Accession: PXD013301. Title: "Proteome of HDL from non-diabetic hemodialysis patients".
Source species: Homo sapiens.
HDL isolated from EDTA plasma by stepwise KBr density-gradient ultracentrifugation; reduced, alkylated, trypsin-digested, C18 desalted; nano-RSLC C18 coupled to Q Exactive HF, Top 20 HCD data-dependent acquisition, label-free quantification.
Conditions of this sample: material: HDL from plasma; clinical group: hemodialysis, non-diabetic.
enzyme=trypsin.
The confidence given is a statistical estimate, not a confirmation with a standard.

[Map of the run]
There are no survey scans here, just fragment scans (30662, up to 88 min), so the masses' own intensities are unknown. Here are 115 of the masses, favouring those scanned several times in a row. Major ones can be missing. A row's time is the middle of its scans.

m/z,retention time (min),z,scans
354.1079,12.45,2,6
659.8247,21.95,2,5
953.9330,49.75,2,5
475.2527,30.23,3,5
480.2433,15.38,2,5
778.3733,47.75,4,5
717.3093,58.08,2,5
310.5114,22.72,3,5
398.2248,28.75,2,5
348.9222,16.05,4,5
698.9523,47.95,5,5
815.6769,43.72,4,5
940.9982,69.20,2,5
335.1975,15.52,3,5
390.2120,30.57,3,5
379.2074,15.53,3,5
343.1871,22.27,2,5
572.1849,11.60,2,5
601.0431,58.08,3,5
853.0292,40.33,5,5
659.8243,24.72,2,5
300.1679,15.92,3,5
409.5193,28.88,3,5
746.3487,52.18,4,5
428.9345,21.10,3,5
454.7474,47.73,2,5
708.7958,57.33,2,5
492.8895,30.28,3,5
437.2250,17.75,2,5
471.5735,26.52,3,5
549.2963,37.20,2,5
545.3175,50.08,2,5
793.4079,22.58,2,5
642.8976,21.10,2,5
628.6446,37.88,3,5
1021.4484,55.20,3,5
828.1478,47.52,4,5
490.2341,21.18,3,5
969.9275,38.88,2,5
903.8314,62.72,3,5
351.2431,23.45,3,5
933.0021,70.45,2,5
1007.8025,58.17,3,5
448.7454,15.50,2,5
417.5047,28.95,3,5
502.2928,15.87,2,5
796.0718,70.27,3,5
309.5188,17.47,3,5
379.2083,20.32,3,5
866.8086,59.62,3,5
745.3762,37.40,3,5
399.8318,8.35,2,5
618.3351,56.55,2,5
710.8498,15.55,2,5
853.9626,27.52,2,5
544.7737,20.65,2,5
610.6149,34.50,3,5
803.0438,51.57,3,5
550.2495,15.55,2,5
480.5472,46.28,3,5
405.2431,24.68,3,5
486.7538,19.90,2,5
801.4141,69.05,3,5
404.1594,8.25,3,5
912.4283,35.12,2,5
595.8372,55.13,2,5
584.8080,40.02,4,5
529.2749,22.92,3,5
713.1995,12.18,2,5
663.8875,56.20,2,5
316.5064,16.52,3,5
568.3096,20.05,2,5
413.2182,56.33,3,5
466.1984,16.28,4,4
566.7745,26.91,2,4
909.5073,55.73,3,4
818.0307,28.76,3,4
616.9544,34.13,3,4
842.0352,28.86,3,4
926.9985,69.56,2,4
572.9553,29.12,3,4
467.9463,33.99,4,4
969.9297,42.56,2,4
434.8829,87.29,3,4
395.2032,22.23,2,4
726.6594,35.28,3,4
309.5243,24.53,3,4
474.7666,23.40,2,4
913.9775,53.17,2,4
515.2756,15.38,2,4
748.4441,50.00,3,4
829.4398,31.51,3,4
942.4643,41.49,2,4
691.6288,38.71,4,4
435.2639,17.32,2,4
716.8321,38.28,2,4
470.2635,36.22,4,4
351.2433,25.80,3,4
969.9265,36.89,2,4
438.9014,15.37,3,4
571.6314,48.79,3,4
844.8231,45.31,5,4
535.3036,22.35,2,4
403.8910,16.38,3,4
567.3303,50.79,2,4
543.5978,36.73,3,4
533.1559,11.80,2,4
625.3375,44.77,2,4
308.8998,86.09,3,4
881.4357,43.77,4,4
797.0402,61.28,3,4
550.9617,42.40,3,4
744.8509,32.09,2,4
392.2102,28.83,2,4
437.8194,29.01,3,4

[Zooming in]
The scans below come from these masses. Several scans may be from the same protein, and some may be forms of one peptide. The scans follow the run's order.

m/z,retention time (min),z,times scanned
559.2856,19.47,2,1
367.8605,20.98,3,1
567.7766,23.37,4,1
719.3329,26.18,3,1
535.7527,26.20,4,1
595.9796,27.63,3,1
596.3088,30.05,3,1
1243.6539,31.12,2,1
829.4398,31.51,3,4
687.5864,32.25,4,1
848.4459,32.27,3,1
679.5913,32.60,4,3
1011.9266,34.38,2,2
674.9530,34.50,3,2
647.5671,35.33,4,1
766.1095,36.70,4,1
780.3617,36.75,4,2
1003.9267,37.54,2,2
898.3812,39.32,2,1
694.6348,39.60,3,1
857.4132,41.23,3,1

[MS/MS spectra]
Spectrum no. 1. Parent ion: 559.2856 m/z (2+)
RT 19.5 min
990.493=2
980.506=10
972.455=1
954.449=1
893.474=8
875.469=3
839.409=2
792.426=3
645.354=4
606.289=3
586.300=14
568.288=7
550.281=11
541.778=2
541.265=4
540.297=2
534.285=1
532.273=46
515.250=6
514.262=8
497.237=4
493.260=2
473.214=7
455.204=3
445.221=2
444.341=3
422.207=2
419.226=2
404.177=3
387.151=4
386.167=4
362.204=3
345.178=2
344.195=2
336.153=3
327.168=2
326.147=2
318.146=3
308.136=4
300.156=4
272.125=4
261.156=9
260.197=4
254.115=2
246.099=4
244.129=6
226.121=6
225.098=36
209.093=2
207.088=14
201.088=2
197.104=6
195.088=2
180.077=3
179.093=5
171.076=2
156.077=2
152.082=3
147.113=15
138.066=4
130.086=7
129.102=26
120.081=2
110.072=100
Assignments: 110.072 = imm H | 532.273 = y5 | 225.098 = b2 | 129.102 = y1-H2O | 147.113 = y1 | 207.088 = b2-H2O | 586.300 = b5 | 550.281 = precursor-H2O++ | 980.506 = y9 | 261.156 = y2 | 893.474 = y8 | 514.262 = y5-H2O | 473.214 = b4 | 130.086 = y1-NH3 | 568.288 = b5-H2O | 515.250 = y5-NH3 | 197.104 = a2 | 244.129 = y2-NH3 | 386.167 = int P[+15.9949]GTN | 645.354 = y6 | 272.125 = int P[+15.9949]GT | 308.136 = b3-H2O | 455.204 = b4-H2O | 792.426 = y7 | 318.146 = int STF-H2O | 362.204 = y3 | 875.469 = y8-H2O | 336.153 = int STF | 254.115 = int P[+15.9949]GT-H2O | 445.221 = a4 | 419.226 = y4 | 171.076 = int P[+15.9949]G | 839.409 = b8-H2O | 120.081 = imm F | 326.147 = b3 | 345.178 = y3-NH3 | 344.195 = y3-H2O
Sequence: HSTFIP[+15.9949]GTNK, 0.90
Source protein: Apolipoprotein(a) (LPA, P08519)

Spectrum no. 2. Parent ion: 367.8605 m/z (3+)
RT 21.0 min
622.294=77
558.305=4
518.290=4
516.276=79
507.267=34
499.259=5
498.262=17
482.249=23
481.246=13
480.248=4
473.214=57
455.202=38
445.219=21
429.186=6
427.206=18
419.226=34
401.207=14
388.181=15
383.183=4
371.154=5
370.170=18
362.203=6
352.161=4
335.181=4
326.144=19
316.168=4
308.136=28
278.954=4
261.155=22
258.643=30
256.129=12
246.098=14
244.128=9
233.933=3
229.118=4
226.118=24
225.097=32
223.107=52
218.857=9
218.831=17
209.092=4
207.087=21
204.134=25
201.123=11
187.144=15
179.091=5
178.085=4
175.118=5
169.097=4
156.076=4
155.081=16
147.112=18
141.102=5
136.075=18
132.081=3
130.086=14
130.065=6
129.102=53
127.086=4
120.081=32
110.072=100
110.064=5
Compared with scan 1, this peptide measures about 16.00 Da lighter. The peaks in common include scan 1's b2, b3, b4, y1, y2, y3 and y4. Shifted by that mass: that scan's y5 to 516.276.
Assignments: 110.072 = imm H | 516.276 = y5 | 473.214 = b4 | 129.102 = y1-H2O | 455.202 = b4-H2O | 419.226 = y4 | 120.081 = imm F | 225.097 = b2 | 258.643 = y5++ | 308.136 = b3-H2O | 261.155 = y2 | 207.087 = b2-H2O | 445.219 = a4 | 326.144 = b3 | 370.170 = int PGTN | 147.112 = y1 | 498.262 = y5-H2O | 155.081 = int PG | 130.086 = y1-NH3 | 256.129 = int PGT | 244.128 = y2-NH3 | 362.203 = y3 | 127.086 = int PG-CO
Sequence: HSTFIPGTNK, 0.99
Source protein: Apolipoprotein(a) (LPA, P08519)

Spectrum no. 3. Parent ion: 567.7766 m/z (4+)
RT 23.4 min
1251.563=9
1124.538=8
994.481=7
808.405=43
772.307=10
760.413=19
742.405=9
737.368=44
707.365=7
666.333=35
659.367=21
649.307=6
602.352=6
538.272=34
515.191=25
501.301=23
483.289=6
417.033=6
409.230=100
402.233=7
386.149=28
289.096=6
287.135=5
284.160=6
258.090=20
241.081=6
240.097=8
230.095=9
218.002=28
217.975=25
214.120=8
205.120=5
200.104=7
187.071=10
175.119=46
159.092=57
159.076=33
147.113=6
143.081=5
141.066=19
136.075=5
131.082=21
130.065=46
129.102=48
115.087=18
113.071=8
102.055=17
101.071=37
Assignments: 409.230 = y3 | 159.092 = imm W | 175.119 = y1 | 737.368 = y6 | 808.405 = y7 | 101.071 = imm Q | 666.333 = y5 | 538.272 = y4 | 159.076 = int TG | 386.149 = int PC[+57.0215]Q | 515.191 = int PC[+57.0215]QE | 501.301 = b5 | 131.082 = int TG-CO | 659.367 = b7 | 258.090 = int PC[+57.0215] | 141.066 = int TG-H2O | 760.413 = b8 | 115.087 = int AA-CO | 102.055 = imm E | 772.307 = int PC[+57.0215]QEWA | 230.095 = int PC[+57.0215]-CO | 1251.563 = y10 | 742.405 = b8-H2O | 994.481 = y8 | 200.104 = int AQ | 402.233 = b4 | 483.289 = b5-H2O | 284.160 = b3-NH3 | 289.096 = int C[+57.0215]Q | 649.307 = y5-NH3 | 602.352 = b6 | 205.120 = y3++ | 143.081 = int AA
Sequence: KATTVTGTPC[+57.0215]QEWAAQEPHR, 0.99
Source protein: Apolipoprotein(a) (LPA, P08519)

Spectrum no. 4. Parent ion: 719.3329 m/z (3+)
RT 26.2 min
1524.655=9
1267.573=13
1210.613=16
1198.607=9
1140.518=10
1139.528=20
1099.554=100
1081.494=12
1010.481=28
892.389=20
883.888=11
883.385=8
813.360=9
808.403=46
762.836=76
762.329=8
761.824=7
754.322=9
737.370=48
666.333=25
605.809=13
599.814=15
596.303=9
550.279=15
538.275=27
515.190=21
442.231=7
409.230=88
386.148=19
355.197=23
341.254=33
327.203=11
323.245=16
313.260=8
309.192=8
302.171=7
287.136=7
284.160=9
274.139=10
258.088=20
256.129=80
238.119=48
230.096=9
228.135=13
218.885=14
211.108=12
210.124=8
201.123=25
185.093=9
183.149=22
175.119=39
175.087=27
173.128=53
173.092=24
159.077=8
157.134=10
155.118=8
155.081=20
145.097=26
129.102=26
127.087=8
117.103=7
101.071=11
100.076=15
Compared with scan 3, this peptide measures about 112.10 Da lighter. Shared peaks include scan 3's y1, y3, y4, y5, y6 and y7.
Assignments: 409.230 = y3 | 256.129 = b3-H2O | 762.836 = y12++ | 173.128 = int TV-CO | 737.370 = y6 | 808.403 = y7 | 175.119 = y1 | 1010.481 = y8 | 538.275 = y4 | 145.097 = a2 | 666.333 = y5 | 201.123 = int TV | 173.092 = b2 | 355.197 = b4-H2O | 515.190 = int PC[+57.0215]QE | 892.389 = y15++ | 1139.528 = y9 | 155.081 = b2-H2O | 386.148 = int PC[+57.0215]Q | 1267.573 = y10 | 101.071 = imm Q | 883.888 = y15-NH3++ | 274.139 = b3 | 813.360 = y13++ | 1524.655 = y12 | 754.322 = y12-NH3++ | 284.160 = int TTV-H2O | 159.077 = int TG | 883.385 = y15-H2O++ | 302.171 = int TTV
Sequence: ATTVTGTPC[+57.0215]QEW[+15.9949]AAQEPHR, 0.90
Source protein: Apolipoprotein(a) (LPA, P08519)

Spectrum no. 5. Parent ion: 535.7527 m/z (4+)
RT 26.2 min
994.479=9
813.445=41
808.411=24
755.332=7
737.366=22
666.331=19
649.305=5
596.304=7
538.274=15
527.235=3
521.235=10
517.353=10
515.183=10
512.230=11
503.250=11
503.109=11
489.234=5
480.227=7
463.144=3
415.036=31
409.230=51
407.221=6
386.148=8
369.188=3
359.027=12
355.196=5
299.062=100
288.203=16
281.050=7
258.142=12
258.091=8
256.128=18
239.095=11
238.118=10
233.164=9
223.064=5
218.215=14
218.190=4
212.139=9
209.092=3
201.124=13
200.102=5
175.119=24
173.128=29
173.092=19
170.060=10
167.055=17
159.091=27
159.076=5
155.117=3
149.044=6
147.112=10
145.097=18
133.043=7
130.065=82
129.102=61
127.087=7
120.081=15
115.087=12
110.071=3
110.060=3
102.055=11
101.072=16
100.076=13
Compared with scan 4, this peptide measures about 16.00 Da lighter. The peaks in common include that scan's b2, y1, y3, y4, y5, y6 and y7. Moved by the same mass: scan 4's y8 to 994.479.
Assignments: 409.230 = y3 | 159.091 = imm W | 808.411 = y7 | 175.119 = y1 | 737.366 = y6 | 173.092 = b2 | 666.331 = y5 | 145.097 = a2 | 256.128 = b3-H2O | 101.072 = imm Q | 538.274 = y4 | 258.142 = int VTG | 102.055 = imm E | 994.479 = y8 | 386.148 = int PC[+57.0215]Q | 133.043 = imm C(cam) | 649.305 = y5-NH3 | 355.196 = b4-H2O | 489.234 = y8-NH3++ | 369.188 = y6++ | 110.071 = imm H
Sequence: ATTVTGTPC[+57.0215]QEWAAQEPHR, 0.90
Source protein: Apolipoprotein(a) (LPA, P08519)

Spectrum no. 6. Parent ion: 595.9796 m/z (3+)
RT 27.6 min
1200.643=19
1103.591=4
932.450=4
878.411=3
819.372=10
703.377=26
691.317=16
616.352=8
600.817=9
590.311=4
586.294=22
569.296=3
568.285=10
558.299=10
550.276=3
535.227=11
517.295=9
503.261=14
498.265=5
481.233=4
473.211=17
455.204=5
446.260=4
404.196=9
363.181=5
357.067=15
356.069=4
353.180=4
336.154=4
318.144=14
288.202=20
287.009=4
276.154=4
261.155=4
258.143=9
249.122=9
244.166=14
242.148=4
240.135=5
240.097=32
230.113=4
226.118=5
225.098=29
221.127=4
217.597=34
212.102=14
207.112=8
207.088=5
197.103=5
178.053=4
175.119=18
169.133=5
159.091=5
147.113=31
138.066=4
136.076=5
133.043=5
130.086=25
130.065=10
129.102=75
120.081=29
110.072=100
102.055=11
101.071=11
Against scan 2, the neutral mass is about 684.36 Da heavier. Recurring here: that scan's b2, b4 and y1. Moved by the same mass, divided by the ion's charge: that scan's y4 to 1103.591 (y10 here), y5 to 1200.643 (y11 here), y5++ to 600.817 (y11++ here).
Assignments: 110.072 = imm H | 129.102 = y1-H2O | 147.113 = y1 | 120.081 = imm F | 225.098 = b2 | 703.377 = y6 | 130.086 = y1-NH3 | 586.294 = b5 | 1200.643 = y11 | 473.211 = b4 | 318.144 = int STF-H2O | 102.055 = imm E | 568.285 = b5-H2O | 558.299 = a5 | 600.817 = y11++ | 517.295 = y5 | 258.143 = y2-H2O | 249.122 = int TF | 207.088 = b2-H2O | 455.204 = b4-H2O | 197.103 = a2 | 159.091 = imm W | 498.265 = int PGTNK | 242.148 = int AGL | 276.154 = y2 | 446.260 = y4 | 1103.591 = y10 | 336.154 = int STF | 590.311 = precursor-NH3+++ | 221.127 = int TF-CO
Sequence: HSTFIPGTNKWAGLEK, 0.99
Source protein: Apolipoprotein(a) (LPA, P08519)

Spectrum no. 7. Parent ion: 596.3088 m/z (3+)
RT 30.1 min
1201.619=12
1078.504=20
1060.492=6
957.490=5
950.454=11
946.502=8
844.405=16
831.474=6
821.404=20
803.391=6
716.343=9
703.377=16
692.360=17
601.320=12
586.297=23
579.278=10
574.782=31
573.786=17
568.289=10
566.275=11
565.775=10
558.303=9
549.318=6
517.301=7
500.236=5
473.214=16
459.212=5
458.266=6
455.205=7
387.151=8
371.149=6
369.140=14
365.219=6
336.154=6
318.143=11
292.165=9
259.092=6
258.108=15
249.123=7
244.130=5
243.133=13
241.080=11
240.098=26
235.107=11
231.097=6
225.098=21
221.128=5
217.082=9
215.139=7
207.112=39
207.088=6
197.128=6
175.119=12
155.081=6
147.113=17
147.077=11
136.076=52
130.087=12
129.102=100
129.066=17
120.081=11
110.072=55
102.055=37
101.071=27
Against scan 6, this peptide measures about 0.99 Da heavier. The peaks in common include scan 6's b2, b4, b5, y1, y5 and y6. Shifted by that mass, divided by the ion's charge: scan 6's y11 to 1201.619, y11++ to 601.320.
Assignments: 129.102 = y1-H2O | 110.072 = imm H | 102.055 = imm E | 586.297 = b5 | 225.098 = b2 | 147.113 = y1 | 473.214 = b4 | 703.377 = y6 | 1201.619 = y11 | 601.320 = y11++ | 130.087 = y1-NH3 | 120.081 = imm F | 318.143 = int STF-H2O | 568.289 = b5-H2O | 558.303 = a5 | 946.502 = y8 | 455.205 = b4-H2O | 517.301 = y5 | 207.088 = b2-H2O | 336.154 = int STF | 831.474 = y7
Sequence: HSTFIPGTN[+0.9840]KWAGLEK, 0.98
Source protein: Apolipoprotein(a) (LPA, P08519)

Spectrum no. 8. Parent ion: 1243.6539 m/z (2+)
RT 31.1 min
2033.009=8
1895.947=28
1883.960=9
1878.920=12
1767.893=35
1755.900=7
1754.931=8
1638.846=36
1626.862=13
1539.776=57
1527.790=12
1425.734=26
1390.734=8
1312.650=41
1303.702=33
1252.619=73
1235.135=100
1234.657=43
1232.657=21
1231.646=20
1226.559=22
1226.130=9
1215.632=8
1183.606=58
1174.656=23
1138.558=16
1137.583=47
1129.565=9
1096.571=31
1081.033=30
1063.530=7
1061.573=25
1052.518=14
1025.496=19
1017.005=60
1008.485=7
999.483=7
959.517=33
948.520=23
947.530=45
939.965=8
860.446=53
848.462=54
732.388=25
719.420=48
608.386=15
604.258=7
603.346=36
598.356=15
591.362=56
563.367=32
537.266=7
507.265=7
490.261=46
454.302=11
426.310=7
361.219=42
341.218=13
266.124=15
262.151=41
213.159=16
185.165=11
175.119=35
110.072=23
Assignments: 1235.135 = precursor-NH3++ | 1017.005 = y17++ | 1183.606 = y10 | 1539.776 = y13 | 591.362 = b6 | 848.462 = b8 | 860.446 = y7 | 719.420 = b7 | 1137.583 = y20++ | 490.261 = y4 | 947.530 = b9 | 1234.657 = precursor-H2O++ | 361.219 = y3 | 1312.650 = y11 | 262.151 = y2 | 603.346 = y5 | 1638.846 = y14 | 175.119 = y1 | 1767.893 = y15 | 1303.702 = b12 | 959.517 = y8 | 563.367 = a6 | 1096.571 = y9 | 1081.033 = y19++ | 1895.947 = y16 | 1425.734 = y12 | 732.388 = y6 | 1061.573 = b10 | 1174.656 = b11 | 110.072 = imm H | 213.159 = b2 | 266.124 = int HQ | 1052.518 = y18++ | 1626.862 = b15 | 1527.790 = b14 | 1878.920 = y16-NH3 | 185.165 = a2 | 454.302 = b5 | 1883.960 = b17 | 1390.734 = b13 | 1754.931 = b16 | 2033.009 = y17 | 939.965 = y16-NH3++ | 426.310 = a5 | 1008.485 = y17-NH3++
Sequence: VILGAHQEVNLESHVQEIEVSR, 0.99
Source protein: Apolipoprotein(a) (LPA, P08519)

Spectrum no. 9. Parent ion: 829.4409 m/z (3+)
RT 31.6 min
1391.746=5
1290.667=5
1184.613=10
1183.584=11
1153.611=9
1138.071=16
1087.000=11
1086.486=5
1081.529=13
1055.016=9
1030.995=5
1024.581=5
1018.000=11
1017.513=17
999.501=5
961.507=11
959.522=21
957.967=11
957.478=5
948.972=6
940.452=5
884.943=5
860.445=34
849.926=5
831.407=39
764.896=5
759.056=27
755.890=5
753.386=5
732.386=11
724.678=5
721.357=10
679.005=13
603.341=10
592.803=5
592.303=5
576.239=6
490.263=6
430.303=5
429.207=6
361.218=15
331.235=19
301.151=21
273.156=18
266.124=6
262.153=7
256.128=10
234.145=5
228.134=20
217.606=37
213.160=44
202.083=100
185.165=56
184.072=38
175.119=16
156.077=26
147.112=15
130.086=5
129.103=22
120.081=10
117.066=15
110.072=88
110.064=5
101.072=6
Same neutral mass as scan 8, at another charge and at about the same time. Shared peaks include scan 8's y2, y3, y4, y5, y6, y7, y8 and y10.
Assignments: 110.072 = imm H | 185.165 = a2 | 213.160 = b2 | 860.445 = y7 | 959.522 = y8 | 175.119 = y1 | 361.218 = y3 | 732.386 = y6 | 1183.584 = y10 | 603.341 = y5 | 1055.016 = b19-NH3++ | 262.153 = y2 | 490.263 = y4 | 101.072 = imm Q | 266.124 = int GAH | 592.803 = y10++ isotope | 592.303 = y10++ | 755.890 = b14-NH3++
Sequence: VILGAHQEVNLESHVQEIEVSR, 0.90
Source protein: Apolipoprotein(a) (LPA, P08519)

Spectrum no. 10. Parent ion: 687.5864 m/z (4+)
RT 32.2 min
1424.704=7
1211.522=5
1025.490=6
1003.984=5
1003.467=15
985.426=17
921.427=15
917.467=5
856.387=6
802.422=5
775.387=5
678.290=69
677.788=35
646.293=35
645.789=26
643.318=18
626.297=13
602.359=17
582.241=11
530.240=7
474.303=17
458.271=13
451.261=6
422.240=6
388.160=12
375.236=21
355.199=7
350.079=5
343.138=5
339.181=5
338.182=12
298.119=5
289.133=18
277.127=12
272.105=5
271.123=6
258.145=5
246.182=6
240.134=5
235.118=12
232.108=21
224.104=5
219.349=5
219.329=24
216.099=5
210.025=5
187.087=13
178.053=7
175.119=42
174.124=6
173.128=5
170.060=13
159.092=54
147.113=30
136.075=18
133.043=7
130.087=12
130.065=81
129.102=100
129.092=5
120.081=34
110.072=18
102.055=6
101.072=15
Assignments: 159.092 = imm W | 175.119 = y1 | 375.236 = y3 | 110.072 = imm H | 643.318 = b6 | 289.133 = b2 | 474.303 = y4 | 602.359 = y5 | 101.072 = imm Q | 1003.467 = y17++ | 626.297 = b6-NH3 | 530.240 = b5 | 133.043 = imm C(cam) | 1424.704 = y11 | 355.199 = int PGSI | 271.123 = b2-H2O | 240.134 = int GSI-H2O | 802.422 = y6-H2O | 258.145 = int GSI | 917.467 = y7 | 272.105 = b2-NH3
Sequence: KC[+57.0215]PGSIVGGC[+57.0215]VAHPHSWPW[+31.9898]QVSLR, 0.35
Source protein: Apolipoprotein(a) (LPA, P08519), if the peptide is right

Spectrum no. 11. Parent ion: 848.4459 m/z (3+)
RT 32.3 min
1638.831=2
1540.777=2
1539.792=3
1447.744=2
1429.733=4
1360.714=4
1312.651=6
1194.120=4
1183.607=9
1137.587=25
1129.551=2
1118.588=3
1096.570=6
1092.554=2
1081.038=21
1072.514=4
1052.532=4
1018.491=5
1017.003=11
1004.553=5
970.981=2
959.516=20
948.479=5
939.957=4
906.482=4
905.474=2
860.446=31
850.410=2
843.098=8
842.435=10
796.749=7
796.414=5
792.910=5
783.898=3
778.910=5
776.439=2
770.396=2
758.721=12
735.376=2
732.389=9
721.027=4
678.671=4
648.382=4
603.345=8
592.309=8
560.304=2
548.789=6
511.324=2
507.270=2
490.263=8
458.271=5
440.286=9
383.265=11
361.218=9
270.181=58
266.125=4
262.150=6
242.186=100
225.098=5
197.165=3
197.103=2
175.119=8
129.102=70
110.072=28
Against scan 9, the neutral mass is about 57.01 Da heavier. Recurring here: scan 9's y3, y4, y5, y6, y7, y8, y10 and y10++. Moved by the same mass: scan 9's b2 to 270.181.
Assignments: 242.186 = a2 | 129.102 = a1 | 270.181 = b2 | 860.446 = y7 | 110.072 = imm H | 1137.587 = y20++ | 1081.038 = y19++ | 959.516 = y8 | 758.721 = y20+++ | 383.265 = b3 | 1017.003 = y17++ | 842.435 = b15++ | 732.389 = y6 | 440.286 = b4 | 1183.607 = y10 | 361.218 = y3 | 490.263 = y4 | 592.309 = y10++ | 175.119 = y1 | 603.345 = y5 | 796.749 = y21+++ isotope | 1312.651 = y11 | 1096.570 = y9 | 548.789 = y9++ | 262.150 = y2 | 948.479 = y16++ | 792.910 = b14++ | 1004.553 = b9 | 796.414 = y21+++ | 225.098 = int SH | 939.957 = y16-NH3++ | 1072.514 = y19-NH3++ | 1052.532 = y18++ | 1429.733 = b13-H2O | 266.125 = int HQ | 721.027 = y19+++ | 648.382 = b6 | 1360.714 = b12 | 906.482 = b16++ | 1194.120 = y21++ | 783.898 = b14-H2O++ | 1118.588 = b10 | 1539.792 = y13 | 511.324 = b5 | 770.396 = y13++ | 970.981 = b17++ | 1447.744 = b13 | 905.474 = b8 | 776.439 = b7 | 197.103 = int SH-CO | 1638.831 = y14
Sequence: [+57.0215]-VILGAHQEVNLESHVQEIEVSR, 0.80
Source protein: Apolipoprotein(a) (LPA, P08519), if the peptide is right

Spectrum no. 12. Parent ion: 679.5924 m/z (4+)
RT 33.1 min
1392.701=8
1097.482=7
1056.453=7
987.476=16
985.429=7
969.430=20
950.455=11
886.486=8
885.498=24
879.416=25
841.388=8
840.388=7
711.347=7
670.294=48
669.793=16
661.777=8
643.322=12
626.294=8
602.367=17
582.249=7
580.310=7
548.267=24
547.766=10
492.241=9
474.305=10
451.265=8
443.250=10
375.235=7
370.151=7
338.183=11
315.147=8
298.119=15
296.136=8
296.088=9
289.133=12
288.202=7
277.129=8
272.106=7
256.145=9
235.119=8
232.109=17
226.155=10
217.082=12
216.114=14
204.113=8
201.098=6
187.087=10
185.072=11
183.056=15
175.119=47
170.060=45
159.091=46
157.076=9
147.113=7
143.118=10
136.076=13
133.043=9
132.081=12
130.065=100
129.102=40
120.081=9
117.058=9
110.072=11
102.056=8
Assignments: 175.119 = y1 | 159.091 = imm W | 885.498 = y7 | 602.367 = y5 | 987.476 = y17++ | 643.322 = b6 | 289.133 = b2 | 110.072 = imm H | 950.455 = y16-NH3++ | 474.305 = y4 | 443.250 = y7++ | 133.043 = imm C(cam) | 1392.701 = y11 | 626.294 = b6-NH3 | 272.106 = b2-NH3 | 375.235 = y3 | 288.202 = y2
Sequence: KC[+57.0215]PGSIVGGC[+57.0215]VAHPHSWPWQVSLR, 0.90
Source protein: Apolipoprotein(a) (LPA, P08519)

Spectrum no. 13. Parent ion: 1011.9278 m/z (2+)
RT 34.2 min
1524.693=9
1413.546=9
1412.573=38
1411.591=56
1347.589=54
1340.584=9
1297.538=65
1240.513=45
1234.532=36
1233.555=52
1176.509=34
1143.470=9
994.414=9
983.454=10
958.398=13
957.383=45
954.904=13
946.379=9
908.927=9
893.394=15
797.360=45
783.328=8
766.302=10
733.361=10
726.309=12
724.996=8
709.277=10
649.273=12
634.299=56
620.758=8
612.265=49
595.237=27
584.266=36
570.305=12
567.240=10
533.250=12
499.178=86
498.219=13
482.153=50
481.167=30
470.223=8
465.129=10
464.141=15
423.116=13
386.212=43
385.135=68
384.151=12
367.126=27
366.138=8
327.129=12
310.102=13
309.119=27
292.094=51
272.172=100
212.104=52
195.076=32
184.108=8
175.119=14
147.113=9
Assignments: 272.172 = y2 | 499.178 = b5 | 385.135 = int PDGD | 1297.538 = y10 | 1411.591 = y11 | 634.299 = y5 | 1347.589 = y11-CH4SO | 212.104 = b2 | 1233.555 = y10-CH4SO | 482.153 = b5-NH3 | 612.265 = b6 | 797.360 = y6 | 957.383 = y7 | 1240.513 = y9 | 386.212 = y3 | 584.266 = a6 | 195.076 = b2-NH3 | 481.167 = b5-H2O | 309.119 = b3-H2O | 367.126 = b4-NH3 | 595.237 = b6-NH3 | 893.394 = y7-CH4SO | 175.119 = y1 | 954.904 = y16++ | 310.102 = b3-NH3 | 498.219 = int PDGDI | 533.250 = y4 | 649.273 = y10++ | 726.309 = b7 | 384.151 = b4 | 327.129 = b3 | 733.361 = y6-CH4SO | 766.302 = b8-NH3 | 709.277 = b7-NH3 | 946.379 = y16-NH3++ | 1143.470 = y8 | 1524.693 = y12 | 783.328 = b8 | 184.108 = a2 | 366.138 = b4-H2O | 620.758 = y9++
Sequence: NPDGDINGPWC[+57.0215]YTM[+15.9949]NPR, 0.99
Source protein: Apolipoprotein(a) (LPA, P08519)

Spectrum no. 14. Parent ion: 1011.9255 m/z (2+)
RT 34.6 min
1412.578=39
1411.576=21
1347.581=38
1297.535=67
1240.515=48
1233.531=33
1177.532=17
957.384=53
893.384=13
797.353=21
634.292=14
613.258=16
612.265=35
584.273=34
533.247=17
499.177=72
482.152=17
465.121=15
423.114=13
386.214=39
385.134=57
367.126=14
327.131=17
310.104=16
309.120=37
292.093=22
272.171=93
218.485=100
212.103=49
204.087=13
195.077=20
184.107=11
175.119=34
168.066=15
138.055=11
Same precursor as scan 13 and at about the same time. The peaks in common include scan 13's y3, y4, y5, y6, y7, y9, y10 and y11.
Assignments: 272.171 = y2 | 499.177 = b5 | 1297.535 = y10 | 385.134 = int PDGD | 957.384 = y7 | 212.103 = b2 | 1240.515 = y9 | 386.214 = y3 | 1347.581 = y11-CH4SO | 309.120 = b3-H2O | 612.265 = b6 | 175.119 = y1 | 797.353 = y6 | 1411.576 = y11 | 195.077 = b2-NH3 | 482.152 = b5-NH3 | 327.131 = b3 | 533.247 = y4 | 310.104 = b3-NH3 | 634.292 = y5 | 367.126 = b4-NH3 | 893.384 = y7-CH4SO | 184.107 = a2
Sequence: NPDGDINGPWC[+57.0215]YTM[+15.9949]NPR, 0.99
Source protein: Apolipoprotein(a) (LPA, P08519)

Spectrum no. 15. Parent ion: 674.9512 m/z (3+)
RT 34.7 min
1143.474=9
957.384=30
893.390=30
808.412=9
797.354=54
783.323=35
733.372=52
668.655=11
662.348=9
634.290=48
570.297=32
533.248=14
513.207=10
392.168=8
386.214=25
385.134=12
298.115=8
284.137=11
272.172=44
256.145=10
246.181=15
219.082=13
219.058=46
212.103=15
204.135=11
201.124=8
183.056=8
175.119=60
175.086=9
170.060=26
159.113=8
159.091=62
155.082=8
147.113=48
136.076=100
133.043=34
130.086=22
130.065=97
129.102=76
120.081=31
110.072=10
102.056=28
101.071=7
The same neutral mass as scan 14, in a different charge state and at about the same time. Recurring here: scan 14's b2, y1, y2, y3, y4, y5, y6 and y7.
Assignments: 136.076 = imm Y | 159.091 = imm W | 175.119 = y1 | 797.354 = y6 | 634.290 = y5 | 272.172 = y2 | 783.323 = b8 | 133.043 = imm C(cam) | 570.297 = y5-CH4SO | 957.384 = y7 | 893.390 = y7-CH4SO | 386.214 = y3 | 212.103 = b2 | 533.248 = y4 | 385.134 = int PDGD | 284.137 = int PW | 256.145 = int PW-CO | 1143.474 = y8 | 155.082 = int GP
Sequence: NPDGDINGPWC[+57.0215]YTM[+15.9949]NPR, 0.99
Source protein: Apolipoprotein(a) (LPA, P08519)

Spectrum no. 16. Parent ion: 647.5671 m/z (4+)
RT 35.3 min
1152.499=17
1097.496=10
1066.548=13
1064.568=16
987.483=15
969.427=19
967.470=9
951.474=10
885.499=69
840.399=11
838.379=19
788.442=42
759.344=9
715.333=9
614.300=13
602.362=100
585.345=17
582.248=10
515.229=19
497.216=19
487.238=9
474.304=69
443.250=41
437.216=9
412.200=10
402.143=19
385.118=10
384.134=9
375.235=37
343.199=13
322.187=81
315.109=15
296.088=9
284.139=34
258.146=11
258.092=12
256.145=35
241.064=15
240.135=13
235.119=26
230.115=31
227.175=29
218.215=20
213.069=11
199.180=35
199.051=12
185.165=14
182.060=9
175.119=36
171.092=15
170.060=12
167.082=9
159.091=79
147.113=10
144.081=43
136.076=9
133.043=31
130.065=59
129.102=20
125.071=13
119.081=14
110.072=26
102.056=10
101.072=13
Relative to scan 12, this peptide measures about 128.10 Da lighter. The peaks in common include that scan's y1, y3, y4, y5, y7, y7++ and y17++. Moved by the same mass: that scan's b6 to 515.229 (b5 here).
Assignments: 602.362 = y5 | 159.091 = imm W | 885.499 = y7 | 474.304 = y4 | 788.442 = y6 | 443.250 = y7++ | 375.235 = y3 | 175.119 = y1 | 256.145 = int WP-CO | 284.139 = int WP | 133.043 = a1 | 110.072 = imm H | 235.119 = int HP | 497.216 = b5-H2O | 969.427 = b10-H2O | 515.229 = b5 | 402.143 = b4 | 987.483 = y17++ | 315.109 = b3 | 101.072 = imm Q | 240.135 = int GSI-H2O | 614.300 = b6 | 258.092 = b2 | 258.146 = int GSI | 412.200 = int PWQ | 384.134 = b4-H2O | 715.333 = b14++
Sequence: C[+57.0215]PGSIVGGC[+57.0215]VAHPHSWPWQVSLR, 0.99
Source protein: Apolipoprotein(a) (LPA, P08519)

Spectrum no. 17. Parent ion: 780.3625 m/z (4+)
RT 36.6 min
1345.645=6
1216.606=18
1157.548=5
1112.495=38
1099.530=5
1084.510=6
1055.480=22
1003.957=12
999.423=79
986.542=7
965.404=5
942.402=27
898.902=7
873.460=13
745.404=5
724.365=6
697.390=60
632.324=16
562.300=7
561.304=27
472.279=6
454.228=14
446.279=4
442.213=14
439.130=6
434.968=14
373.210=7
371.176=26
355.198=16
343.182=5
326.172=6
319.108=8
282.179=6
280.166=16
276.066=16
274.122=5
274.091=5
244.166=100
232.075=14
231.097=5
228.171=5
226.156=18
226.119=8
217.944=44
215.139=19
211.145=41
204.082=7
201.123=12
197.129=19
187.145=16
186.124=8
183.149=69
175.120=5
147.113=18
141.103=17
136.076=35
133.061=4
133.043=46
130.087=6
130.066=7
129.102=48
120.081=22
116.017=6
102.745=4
Assignments: 244.166 = y2 | 999.423 = b7 | 183.149 = int IP-CO | 697.390 = y6 | 129.102 = y1-H2O | 133.043 = imm C(cam) | 211.145 = int IP | 1112.495 = b8 | 136.076 = imm Y | 561.304 = b4 | 371.176 = int PLC[+57.0215] | 120.081 = imm F | 147.113 = y1 | 226.156 = y2-H2O | 141.103 = b2-H2O++ | 355.198 = y3-H2O | 276.066 = int C[+57.0215]D | 442.213 = int PLC[+57.0215]A | 232.075 = int C[+57.0215]A | 454.228 = int PQVE | 1003.957 = y18++ | 226.119 = int PQ | 319.108 = int C[+57.0215]AS | 186.124 = b1 | 204.082 = int C[+57.0215]A-CO | 373.210 = y3 | 898.902 = y16++ | 282.179 = b2-NH3 | 130.087 = y1-NH3 | 1084.510 = a8 | 439.130 = int DYC[+57.0215] | 472.279 = y4 | 724.365 = b5 | 326.172 = int DIP | 1157.548 = y10 | 274.122 = int LC[+57.0215] | 446.279 = b3
Sequence: [+57.0215]-KLFDYC[+57.0215]DIPLC[+57.0215]ASSSFDC[+57.0215]GKPQVEPK, 0.65; K[+57.0215]LFDYC[+57.0215]DIPLC[+57.0215]ASSSFDC[+57.0215]GKPQVEPK, 0.20
These differ only in where the modification sits.
Source protein: Apolipoprotein(a) (LPA, P08519)

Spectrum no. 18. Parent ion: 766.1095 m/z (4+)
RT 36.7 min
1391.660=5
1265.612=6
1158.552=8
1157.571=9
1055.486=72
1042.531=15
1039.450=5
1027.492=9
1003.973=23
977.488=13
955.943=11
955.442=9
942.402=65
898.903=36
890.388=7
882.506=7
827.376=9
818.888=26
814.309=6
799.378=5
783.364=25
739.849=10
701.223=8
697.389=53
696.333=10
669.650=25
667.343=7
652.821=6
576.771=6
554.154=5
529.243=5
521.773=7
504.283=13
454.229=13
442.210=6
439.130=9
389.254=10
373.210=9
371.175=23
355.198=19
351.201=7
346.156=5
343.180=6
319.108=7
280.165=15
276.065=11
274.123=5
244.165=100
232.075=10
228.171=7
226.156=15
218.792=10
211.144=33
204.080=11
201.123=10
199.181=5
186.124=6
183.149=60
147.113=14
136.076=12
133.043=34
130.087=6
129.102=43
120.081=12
Assignments: 244.165 = y2 | 1055.486 = b8 | 942.402 = b7 | 183.149 = int IP-CO | 697.389 = y6 | 129.102 = y1-H2O | 898.903 = y16++ | 133.043 = imm C(cam) | 211.144 = int IP | 818.888 = y15++ | 669.650 = y18+++ | 783.364 = y14++ | 1003.973 = y18++ | 371.175 = int PLC[+57.0215] | 355.198 = y3-H2O | 1042.531 = y9 | 226.156 = y2-H2O | 147.113 = y1 | 504.283 = b4 | 454.229 = int PQVE | 136.076 = imm Y | 120.081 = imm F | 276.065 = int C[+57.0215]D | 955.943 = y17++ isotope | 204.080 = int C[+57.0215]A-CO | 696.333 = y12++ | 232.075 = int C[+57.0215]A | 739.849 = y13++ | 389.254 = b3 | 827.376 = b6 | 439.130 = int DYC[+57.0215] | 373.210 = y3 | 1027.492 = a8 | 1157.571 = y10 | 955.442 = y17++ | 667.343 = b5 | 319.108 = int C[+57.0215]AS | 882.506 = y8 | 521.773 = y9++ | 890.388 = y16-NH3++ | 1265.612 = b10 | 576.771 = b9++ | 130.087 = y1-NH3 | 652.821 = y11++ | 186.124 = b3-H2O++ | 442.210 = int PLC[+57.0215]A | 274.123 = int LC[+57.0215] | 1391.660 = y12 | 529.243 = int PLC[+57.0215]AS | 554.154 = int DYC[+57.0215]D | 799.378 = a6 | 346.156 = int C[+57.0215]GK
Sequence: KLFDYC[+57.0215]DIPLC[+57.0215]ASSSFDC[+57.0215]GKPQVEPK, 0.99
Source protein: Apolipoprotein(a) (LPA, P08519)

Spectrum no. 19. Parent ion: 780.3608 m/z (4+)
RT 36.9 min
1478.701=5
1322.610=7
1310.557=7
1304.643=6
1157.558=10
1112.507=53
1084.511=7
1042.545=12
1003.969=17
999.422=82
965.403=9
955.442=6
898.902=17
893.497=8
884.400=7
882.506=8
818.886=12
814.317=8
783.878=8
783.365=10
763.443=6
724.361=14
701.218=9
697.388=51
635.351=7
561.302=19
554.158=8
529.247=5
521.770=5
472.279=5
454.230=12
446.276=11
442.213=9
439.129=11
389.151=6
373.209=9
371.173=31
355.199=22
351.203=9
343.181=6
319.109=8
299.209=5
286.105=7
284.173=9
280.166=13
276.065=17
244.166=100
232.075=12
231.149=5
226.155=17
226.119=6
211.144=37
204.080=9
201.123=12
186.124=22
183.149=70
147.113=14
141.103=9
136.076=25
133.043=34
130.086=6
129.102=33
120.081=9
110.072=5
Compared with scan 18, the neutral mass is about 57.01 Da heavier. The peaks in common include scan 18's y9, y9++, y10, y14++, y15++, y16++, y17++ and y18++. Moved by the same mass: that scan's b4 to 561.302, b5 to 724.361, b6 to 884.400, b7 to 999.422, b8 to 1112.507.
Assignments: 244.166 = y2 | 999.422 = b7 | 183.149 = int IP-CO | 1112.507 = b8 | 697.388 = y6 | 211.144 = int IP | 133.043 = imm C(cam) | 129.102 = y1-H2O | 371.173 = int PLC[+57.0215] | 136.076 = imm Y | 186.124 = b1 | 355.199 = y3-H2O | 561.302 = b4 | 1003.969 = y18++ | 276.065 = int C[+57.0215]D | 226.155 = y2-H2O | 898.902 = y16++ | 147.113 = y1 | 724.361 = b5 | 818.886 = y15++ | 1042.545 = y9 | 454.230 = int PQVE | 232.075 = int C[+57.0215]A | 439.129 = int DYC[+57.0215] | 446.276 = b3 | 783.365 = y14++ | 1157.558 = y10 | 442.213 = int PLC[+57.0215]A | 120.081 = imm F | 204.080 = int C[+57.0215]A-CO | 373.209 = y3 | 141.103 = b2-H2O++ | 319.109 = int C[+57.0215]AS | 554.158 = int DYC[+57.0215]D | 882.506 = y8 | 884.400 = b6 | 1084.511 = a8 | 955.442 = y17++ | 130.086 = y1-NH3 | 389.151 = int C[+57.0215]DI | 1304.643 = y11 | 226.119 = int PQ | 529.247 = int PLC[+57.0215]AS | 1478.701 = y13 | 472.279 = y4 | 299.209 = b2 | 521.770 = y9++
Sequence: [+57.0215]-KLFDYC[+57.0215]DIPLC[+57.0215]ASSSFDC[+57.0215]GKPQVEPK, 0.60; K[+57.0215]LFDYC[+57.0215]DIPLC[+57.0215]ASSSFDC[+57.0215]GKPQVEPK, 0.25
These differ only in where the modification sits.
Source protein: Apolipoprotein(a) (LPA, P08519)

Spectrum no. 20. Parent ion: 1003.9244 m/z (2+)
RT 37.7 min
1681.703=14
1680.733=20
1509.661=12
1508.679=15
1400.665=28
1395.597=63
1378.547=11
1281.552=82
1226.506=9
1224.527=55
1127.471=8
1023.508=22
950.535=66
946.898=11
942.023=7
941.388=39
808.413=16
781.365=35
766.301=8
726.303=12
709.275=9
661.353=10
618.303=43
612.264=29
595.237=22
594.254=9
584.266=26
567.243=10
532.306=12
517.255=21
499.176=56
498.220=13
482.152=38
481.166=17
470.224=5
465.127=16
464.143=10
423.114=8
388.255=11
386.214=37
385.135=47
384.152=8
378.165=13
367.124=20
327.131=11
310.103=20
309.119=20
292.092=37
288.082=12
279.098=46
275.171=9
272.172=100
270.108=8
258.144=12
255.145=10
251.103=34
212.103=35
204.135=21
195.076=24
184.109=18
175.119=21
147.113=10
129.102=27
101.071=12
Compared with scan 15, this peptide measures about 16.00 Da lighter. Recurring here: scan 15's b2, y1, y2 and y3. Moved by the same mass: that scan's y4 to 517.255, y5 to 618.303, y6 to 781.365, y7 to 941.388, y8 to 1127.471.
Assignments: 272.172 = y2 | 1281.552 = y10 | 1395.597 = y11 | 499.176 = b5 | 1224.527 = y9 | 385.135 = int PDGD | 618.303 = y5 | 941.388 = y7 | 482.152 = b5-NH3 | 386.214 = y3 | 212.103 = b2 | 781.365 = y6 | 612.264 = b6 | 584.266 = a6 | 195.076 = b2-NH3 | 595.237 = b6-NH3 | 175.119 = y1 | 517.255 = y4 | 310.103 = b3-NH3 | 1680.733 = y14 | 309.119 = b3-H2O | 367.124 = b4-NH3 | 184.109 = a2 | 481.166 = b5-H2O | 1508.679 = y12 | 498.220 = int PDGDI | 726.303 = b7 | 288.082 = int DGD | 327.131 = b3 | 946.898 = y16++ | 255.145 = y2-NH3 | 709.275 = b7-NH3 | 594.254 = b6-H2O | 766.301 = b8-NH3 | 384.152 = b4 | 270.108 = int PDG | 1127.471 = y8
Sequence: NPDGDINGPWC[+57.0215]YTMNPR, 0.99
Source protein: Apolipoprotein(a) (LPA, P08519)

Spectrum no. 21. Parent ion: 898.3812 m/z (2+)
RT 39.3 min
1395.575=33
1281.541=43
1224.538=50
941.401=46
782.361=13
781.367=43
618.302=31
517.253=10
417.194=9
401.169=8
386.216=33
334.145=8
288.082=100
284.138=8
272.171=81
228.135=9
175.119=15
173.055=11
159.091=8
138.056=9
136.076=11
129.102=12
Relative to scan 20, the neutral mass is about 211.09 Da lighter. The peaks in common include that scan's y3, y4, y5, y6, y7, y9, y10 and y11. Shifted by that mass: scan 20's b5 to 288.082 (b3 here), b6 to 401.169 (b4 here).
Assignments: 288.082 = b3 | 272.171 = y2 | 1224.538 = y9 | 941.401 = y7 | 781.367 = y6 | 1281.541 = y10 | 1395.575 = y11 | 386.216 = y3 | 618.302 = y5 | 175.119 = y1 | 173.055 = b2 | 136.076 = imm Y | 517.253 = y4 | 228.135 = int IN | 401.169 = b4 | 159.091 = imm W | 284.138 = int PW
Sequence: DGDINGPWC[+57.0215]YTMNPR, 0.99
Source protein: Apolipoprotein(a) (LPA, P08519)

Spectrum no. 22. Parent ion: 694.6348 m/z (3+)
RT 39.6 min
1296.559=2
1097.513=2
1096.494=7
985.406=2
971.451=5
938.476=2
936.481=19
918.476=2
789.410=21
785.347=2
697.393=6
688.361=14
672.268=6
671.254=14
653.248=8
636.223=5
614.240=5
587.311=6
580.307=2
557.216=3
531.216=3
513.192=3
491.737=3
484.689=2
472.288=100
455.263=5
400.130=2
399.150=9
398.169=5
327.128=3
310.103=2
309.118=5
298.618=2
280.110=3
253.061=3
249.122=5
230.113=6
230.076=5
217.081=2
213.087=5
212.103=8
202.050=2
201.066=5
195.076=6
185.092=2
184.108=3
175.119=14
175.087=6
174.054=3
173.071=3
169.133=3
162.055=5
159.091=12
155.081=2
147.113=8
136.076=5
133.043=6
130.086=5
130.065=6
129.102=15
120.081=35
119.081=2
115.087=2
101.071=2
Assignments: 472.288 = y4 | 120.081 = imm F | 175.119 = y1 | 671.254 = b7 | 159.091 = imm W | 399.150 = int PDAD | 212.103 = b2 | 653.248 = b7-H2O | 133.043 = imm C(cam) | 195.076 = b2-NH3 | 587.311 = y5 | 309.118 = b3-H2O | 213.087 = int PD | 614.240 = b6 | 398.169 = b4 | 455.263 = y4-NH3 | 249.122 = int FT | 513.192 = b5 | 327.128 = b3 | 557.216 = int PDADTG | 184.108 = a2 | 185.092 = int PS | 217.081 = int DT | 310.103 = b3-NH3 | 155.081 = int GP
Sequence: NPDADTGPWC[+57.0215]FTMDPSIR isolated at M+2, 0.95
Source protein: Apolipoprotein(a) (LPA, P08519)

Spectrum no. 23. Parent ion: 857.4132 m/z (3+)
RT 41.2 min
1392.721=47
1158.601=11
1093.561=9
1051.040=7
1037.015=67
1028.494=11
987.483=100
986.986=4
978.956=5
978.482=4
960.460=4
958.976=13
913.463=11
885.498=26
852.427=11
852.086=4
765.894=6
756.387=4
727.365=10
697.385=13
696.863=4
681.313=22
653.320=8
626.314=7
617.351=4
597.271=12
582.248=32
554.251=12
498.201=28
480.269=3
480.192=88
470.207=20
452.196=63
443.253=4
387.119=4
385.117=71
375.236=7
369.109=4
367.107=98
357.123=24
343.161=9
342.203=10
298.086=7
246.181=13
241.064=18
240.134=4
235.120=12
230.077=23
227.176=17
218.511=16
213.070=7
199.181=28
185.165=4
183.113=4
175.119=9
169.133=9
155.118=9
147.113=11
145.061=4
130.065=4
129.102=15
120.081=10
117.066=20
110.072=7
Against scan 16, the neutral mass is about 17.02 Da lighter. Shared peaks include scan 16's y1, y3, y7, y7++ and y17++. Moved by the same mass: scan 16's b2 to 241.064, b3 to 298.086, b4 to 385.117, b5 to 498.201, b6 to 597.271.
Assignments: 987.483 = y17++ | 367.107 = b4-H2O | 480.192 = b5-H2O | 385.117 = b4 | 1037.015 = y18++ | 1392.721 = y11 | 498.201 = b5 | 885.498 = y7 | 357.123 = a4 | 470.207 = a5 | 117.066 = int GS-CO | 241.064 = b2 | 958.976 = y16++ | 597.271 = b6 | 235.120 = int HP | 1158.601 = y9 | 1028.494 = y18-NH3++ | 175.119 = y1 | 1093.561 = y19++ | 298.086 = b3 | 213.070 = a2 | 375.236 = y3 | 110.072 = imm H | 978.482 = y17-H2O++ | 756.387 = y12-H2O++ | 696.863 = y11++ | 443.253 = y7++ | 145.061 = int GS
Sequence: C[+39.9949]PGSIVGGC[+57.0215]VAHPHSWPWQVSLR, 0.75
Source protein: Apolipoprotein(a) (LPA, P08519), if the peptide is right

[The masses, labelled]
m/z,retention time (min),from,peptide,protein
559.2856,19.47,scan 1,HSTFIP[+15.9949]GTNK,LPA
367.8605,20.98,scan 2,HSTFIPGTNK,LPA
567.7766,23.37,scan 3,KATTVTGTPC[+57.0215]QEWAAQEPHR,LPA
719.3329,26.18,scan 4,ATTVTGTPC[+57.0215]QEW[+15.9949]AAQEPHR,LPA
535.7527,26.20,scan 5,ATTVTGTPC[+57.0215]QEWAAQEPHR,LPA
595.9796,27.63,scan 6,HSTFIPGTNKWAGLEK,LPA
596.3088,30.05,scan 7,HSTFIPGTN[+0.9840]KWAGLEK,LPA
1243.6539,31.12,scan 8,VILGAHQEVNLESHVQEIEVSR,LPA
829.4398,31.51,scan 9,VILGAHQEVNLESHVQEIEVSR,LPA
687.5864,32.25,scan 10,KC[+57.0215]PGSIVGGC[+57.0215]VAHPHSWPW[+31.9898]QVSLR (only a guess),"LPA, if the peptide is right"
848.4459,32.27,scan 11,[+57.0215]-VILGAHQEVNLESHVQEIEVSR (uncertain),"LPA, if the peptide is right"
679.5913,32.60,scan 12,KC[+57.0215]PGSIVGGC[+57.0215]VAHPHSWPWQVSLR,LPA
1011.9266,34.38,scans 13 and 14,NPDGDINGPWC[+57.0215]YTM[+15.9949]NPR,LPA
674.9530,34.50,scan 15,NPDGDINGPWC[+57.0215]YTM[+15.9949]NPR,LPA
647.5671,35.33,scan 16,C[+57.0215]PGSIVGGC[+57.0215]VAHPHSWPWQVSLR,LPA
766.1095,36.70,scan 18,KLFDYC[+57.0215]DIPLC[+57.0215]ASSSFDC[+57.0215]GKPQVEPK,LPA
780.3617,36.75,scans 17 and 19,[+57.0215]-KLFDYC[+57.0215]DIPLC[+57.0215]ASSSFDC[+57.0215]GKPQVEPK (site uncertain),LPA
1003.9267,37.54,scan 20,NPDGDINGPWC[+57.0215]YTMNPR,LPA
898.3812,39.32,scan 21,DGDINGPWC[+57.0215]YTMNPR,LPA
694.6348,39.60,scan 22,NPDADTGPWC[+57.0215]FTMDPSIR isolated at M+2,LPA
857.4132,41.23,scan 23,C[+39.9949]PGSIVGGC[+57.0215]VAHPHSWPWQVSLR (uncertain),"LPA, if the peptide is right"

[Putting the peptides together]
- Scans 1, 2, 3, 4, 5, 6, 7, 8, 9, 12, 13, 14, 15, 16, 17, 18, 19, 20, 21 and 22: 11 peptides of Apolipoprotein(a) (LPA, P08519). These scans cover residues 1667-1684, 1732-1767, 1772-1838 and 1874-1895 of its 2040 residues. Scans 10, 11 and 23 may belong here too.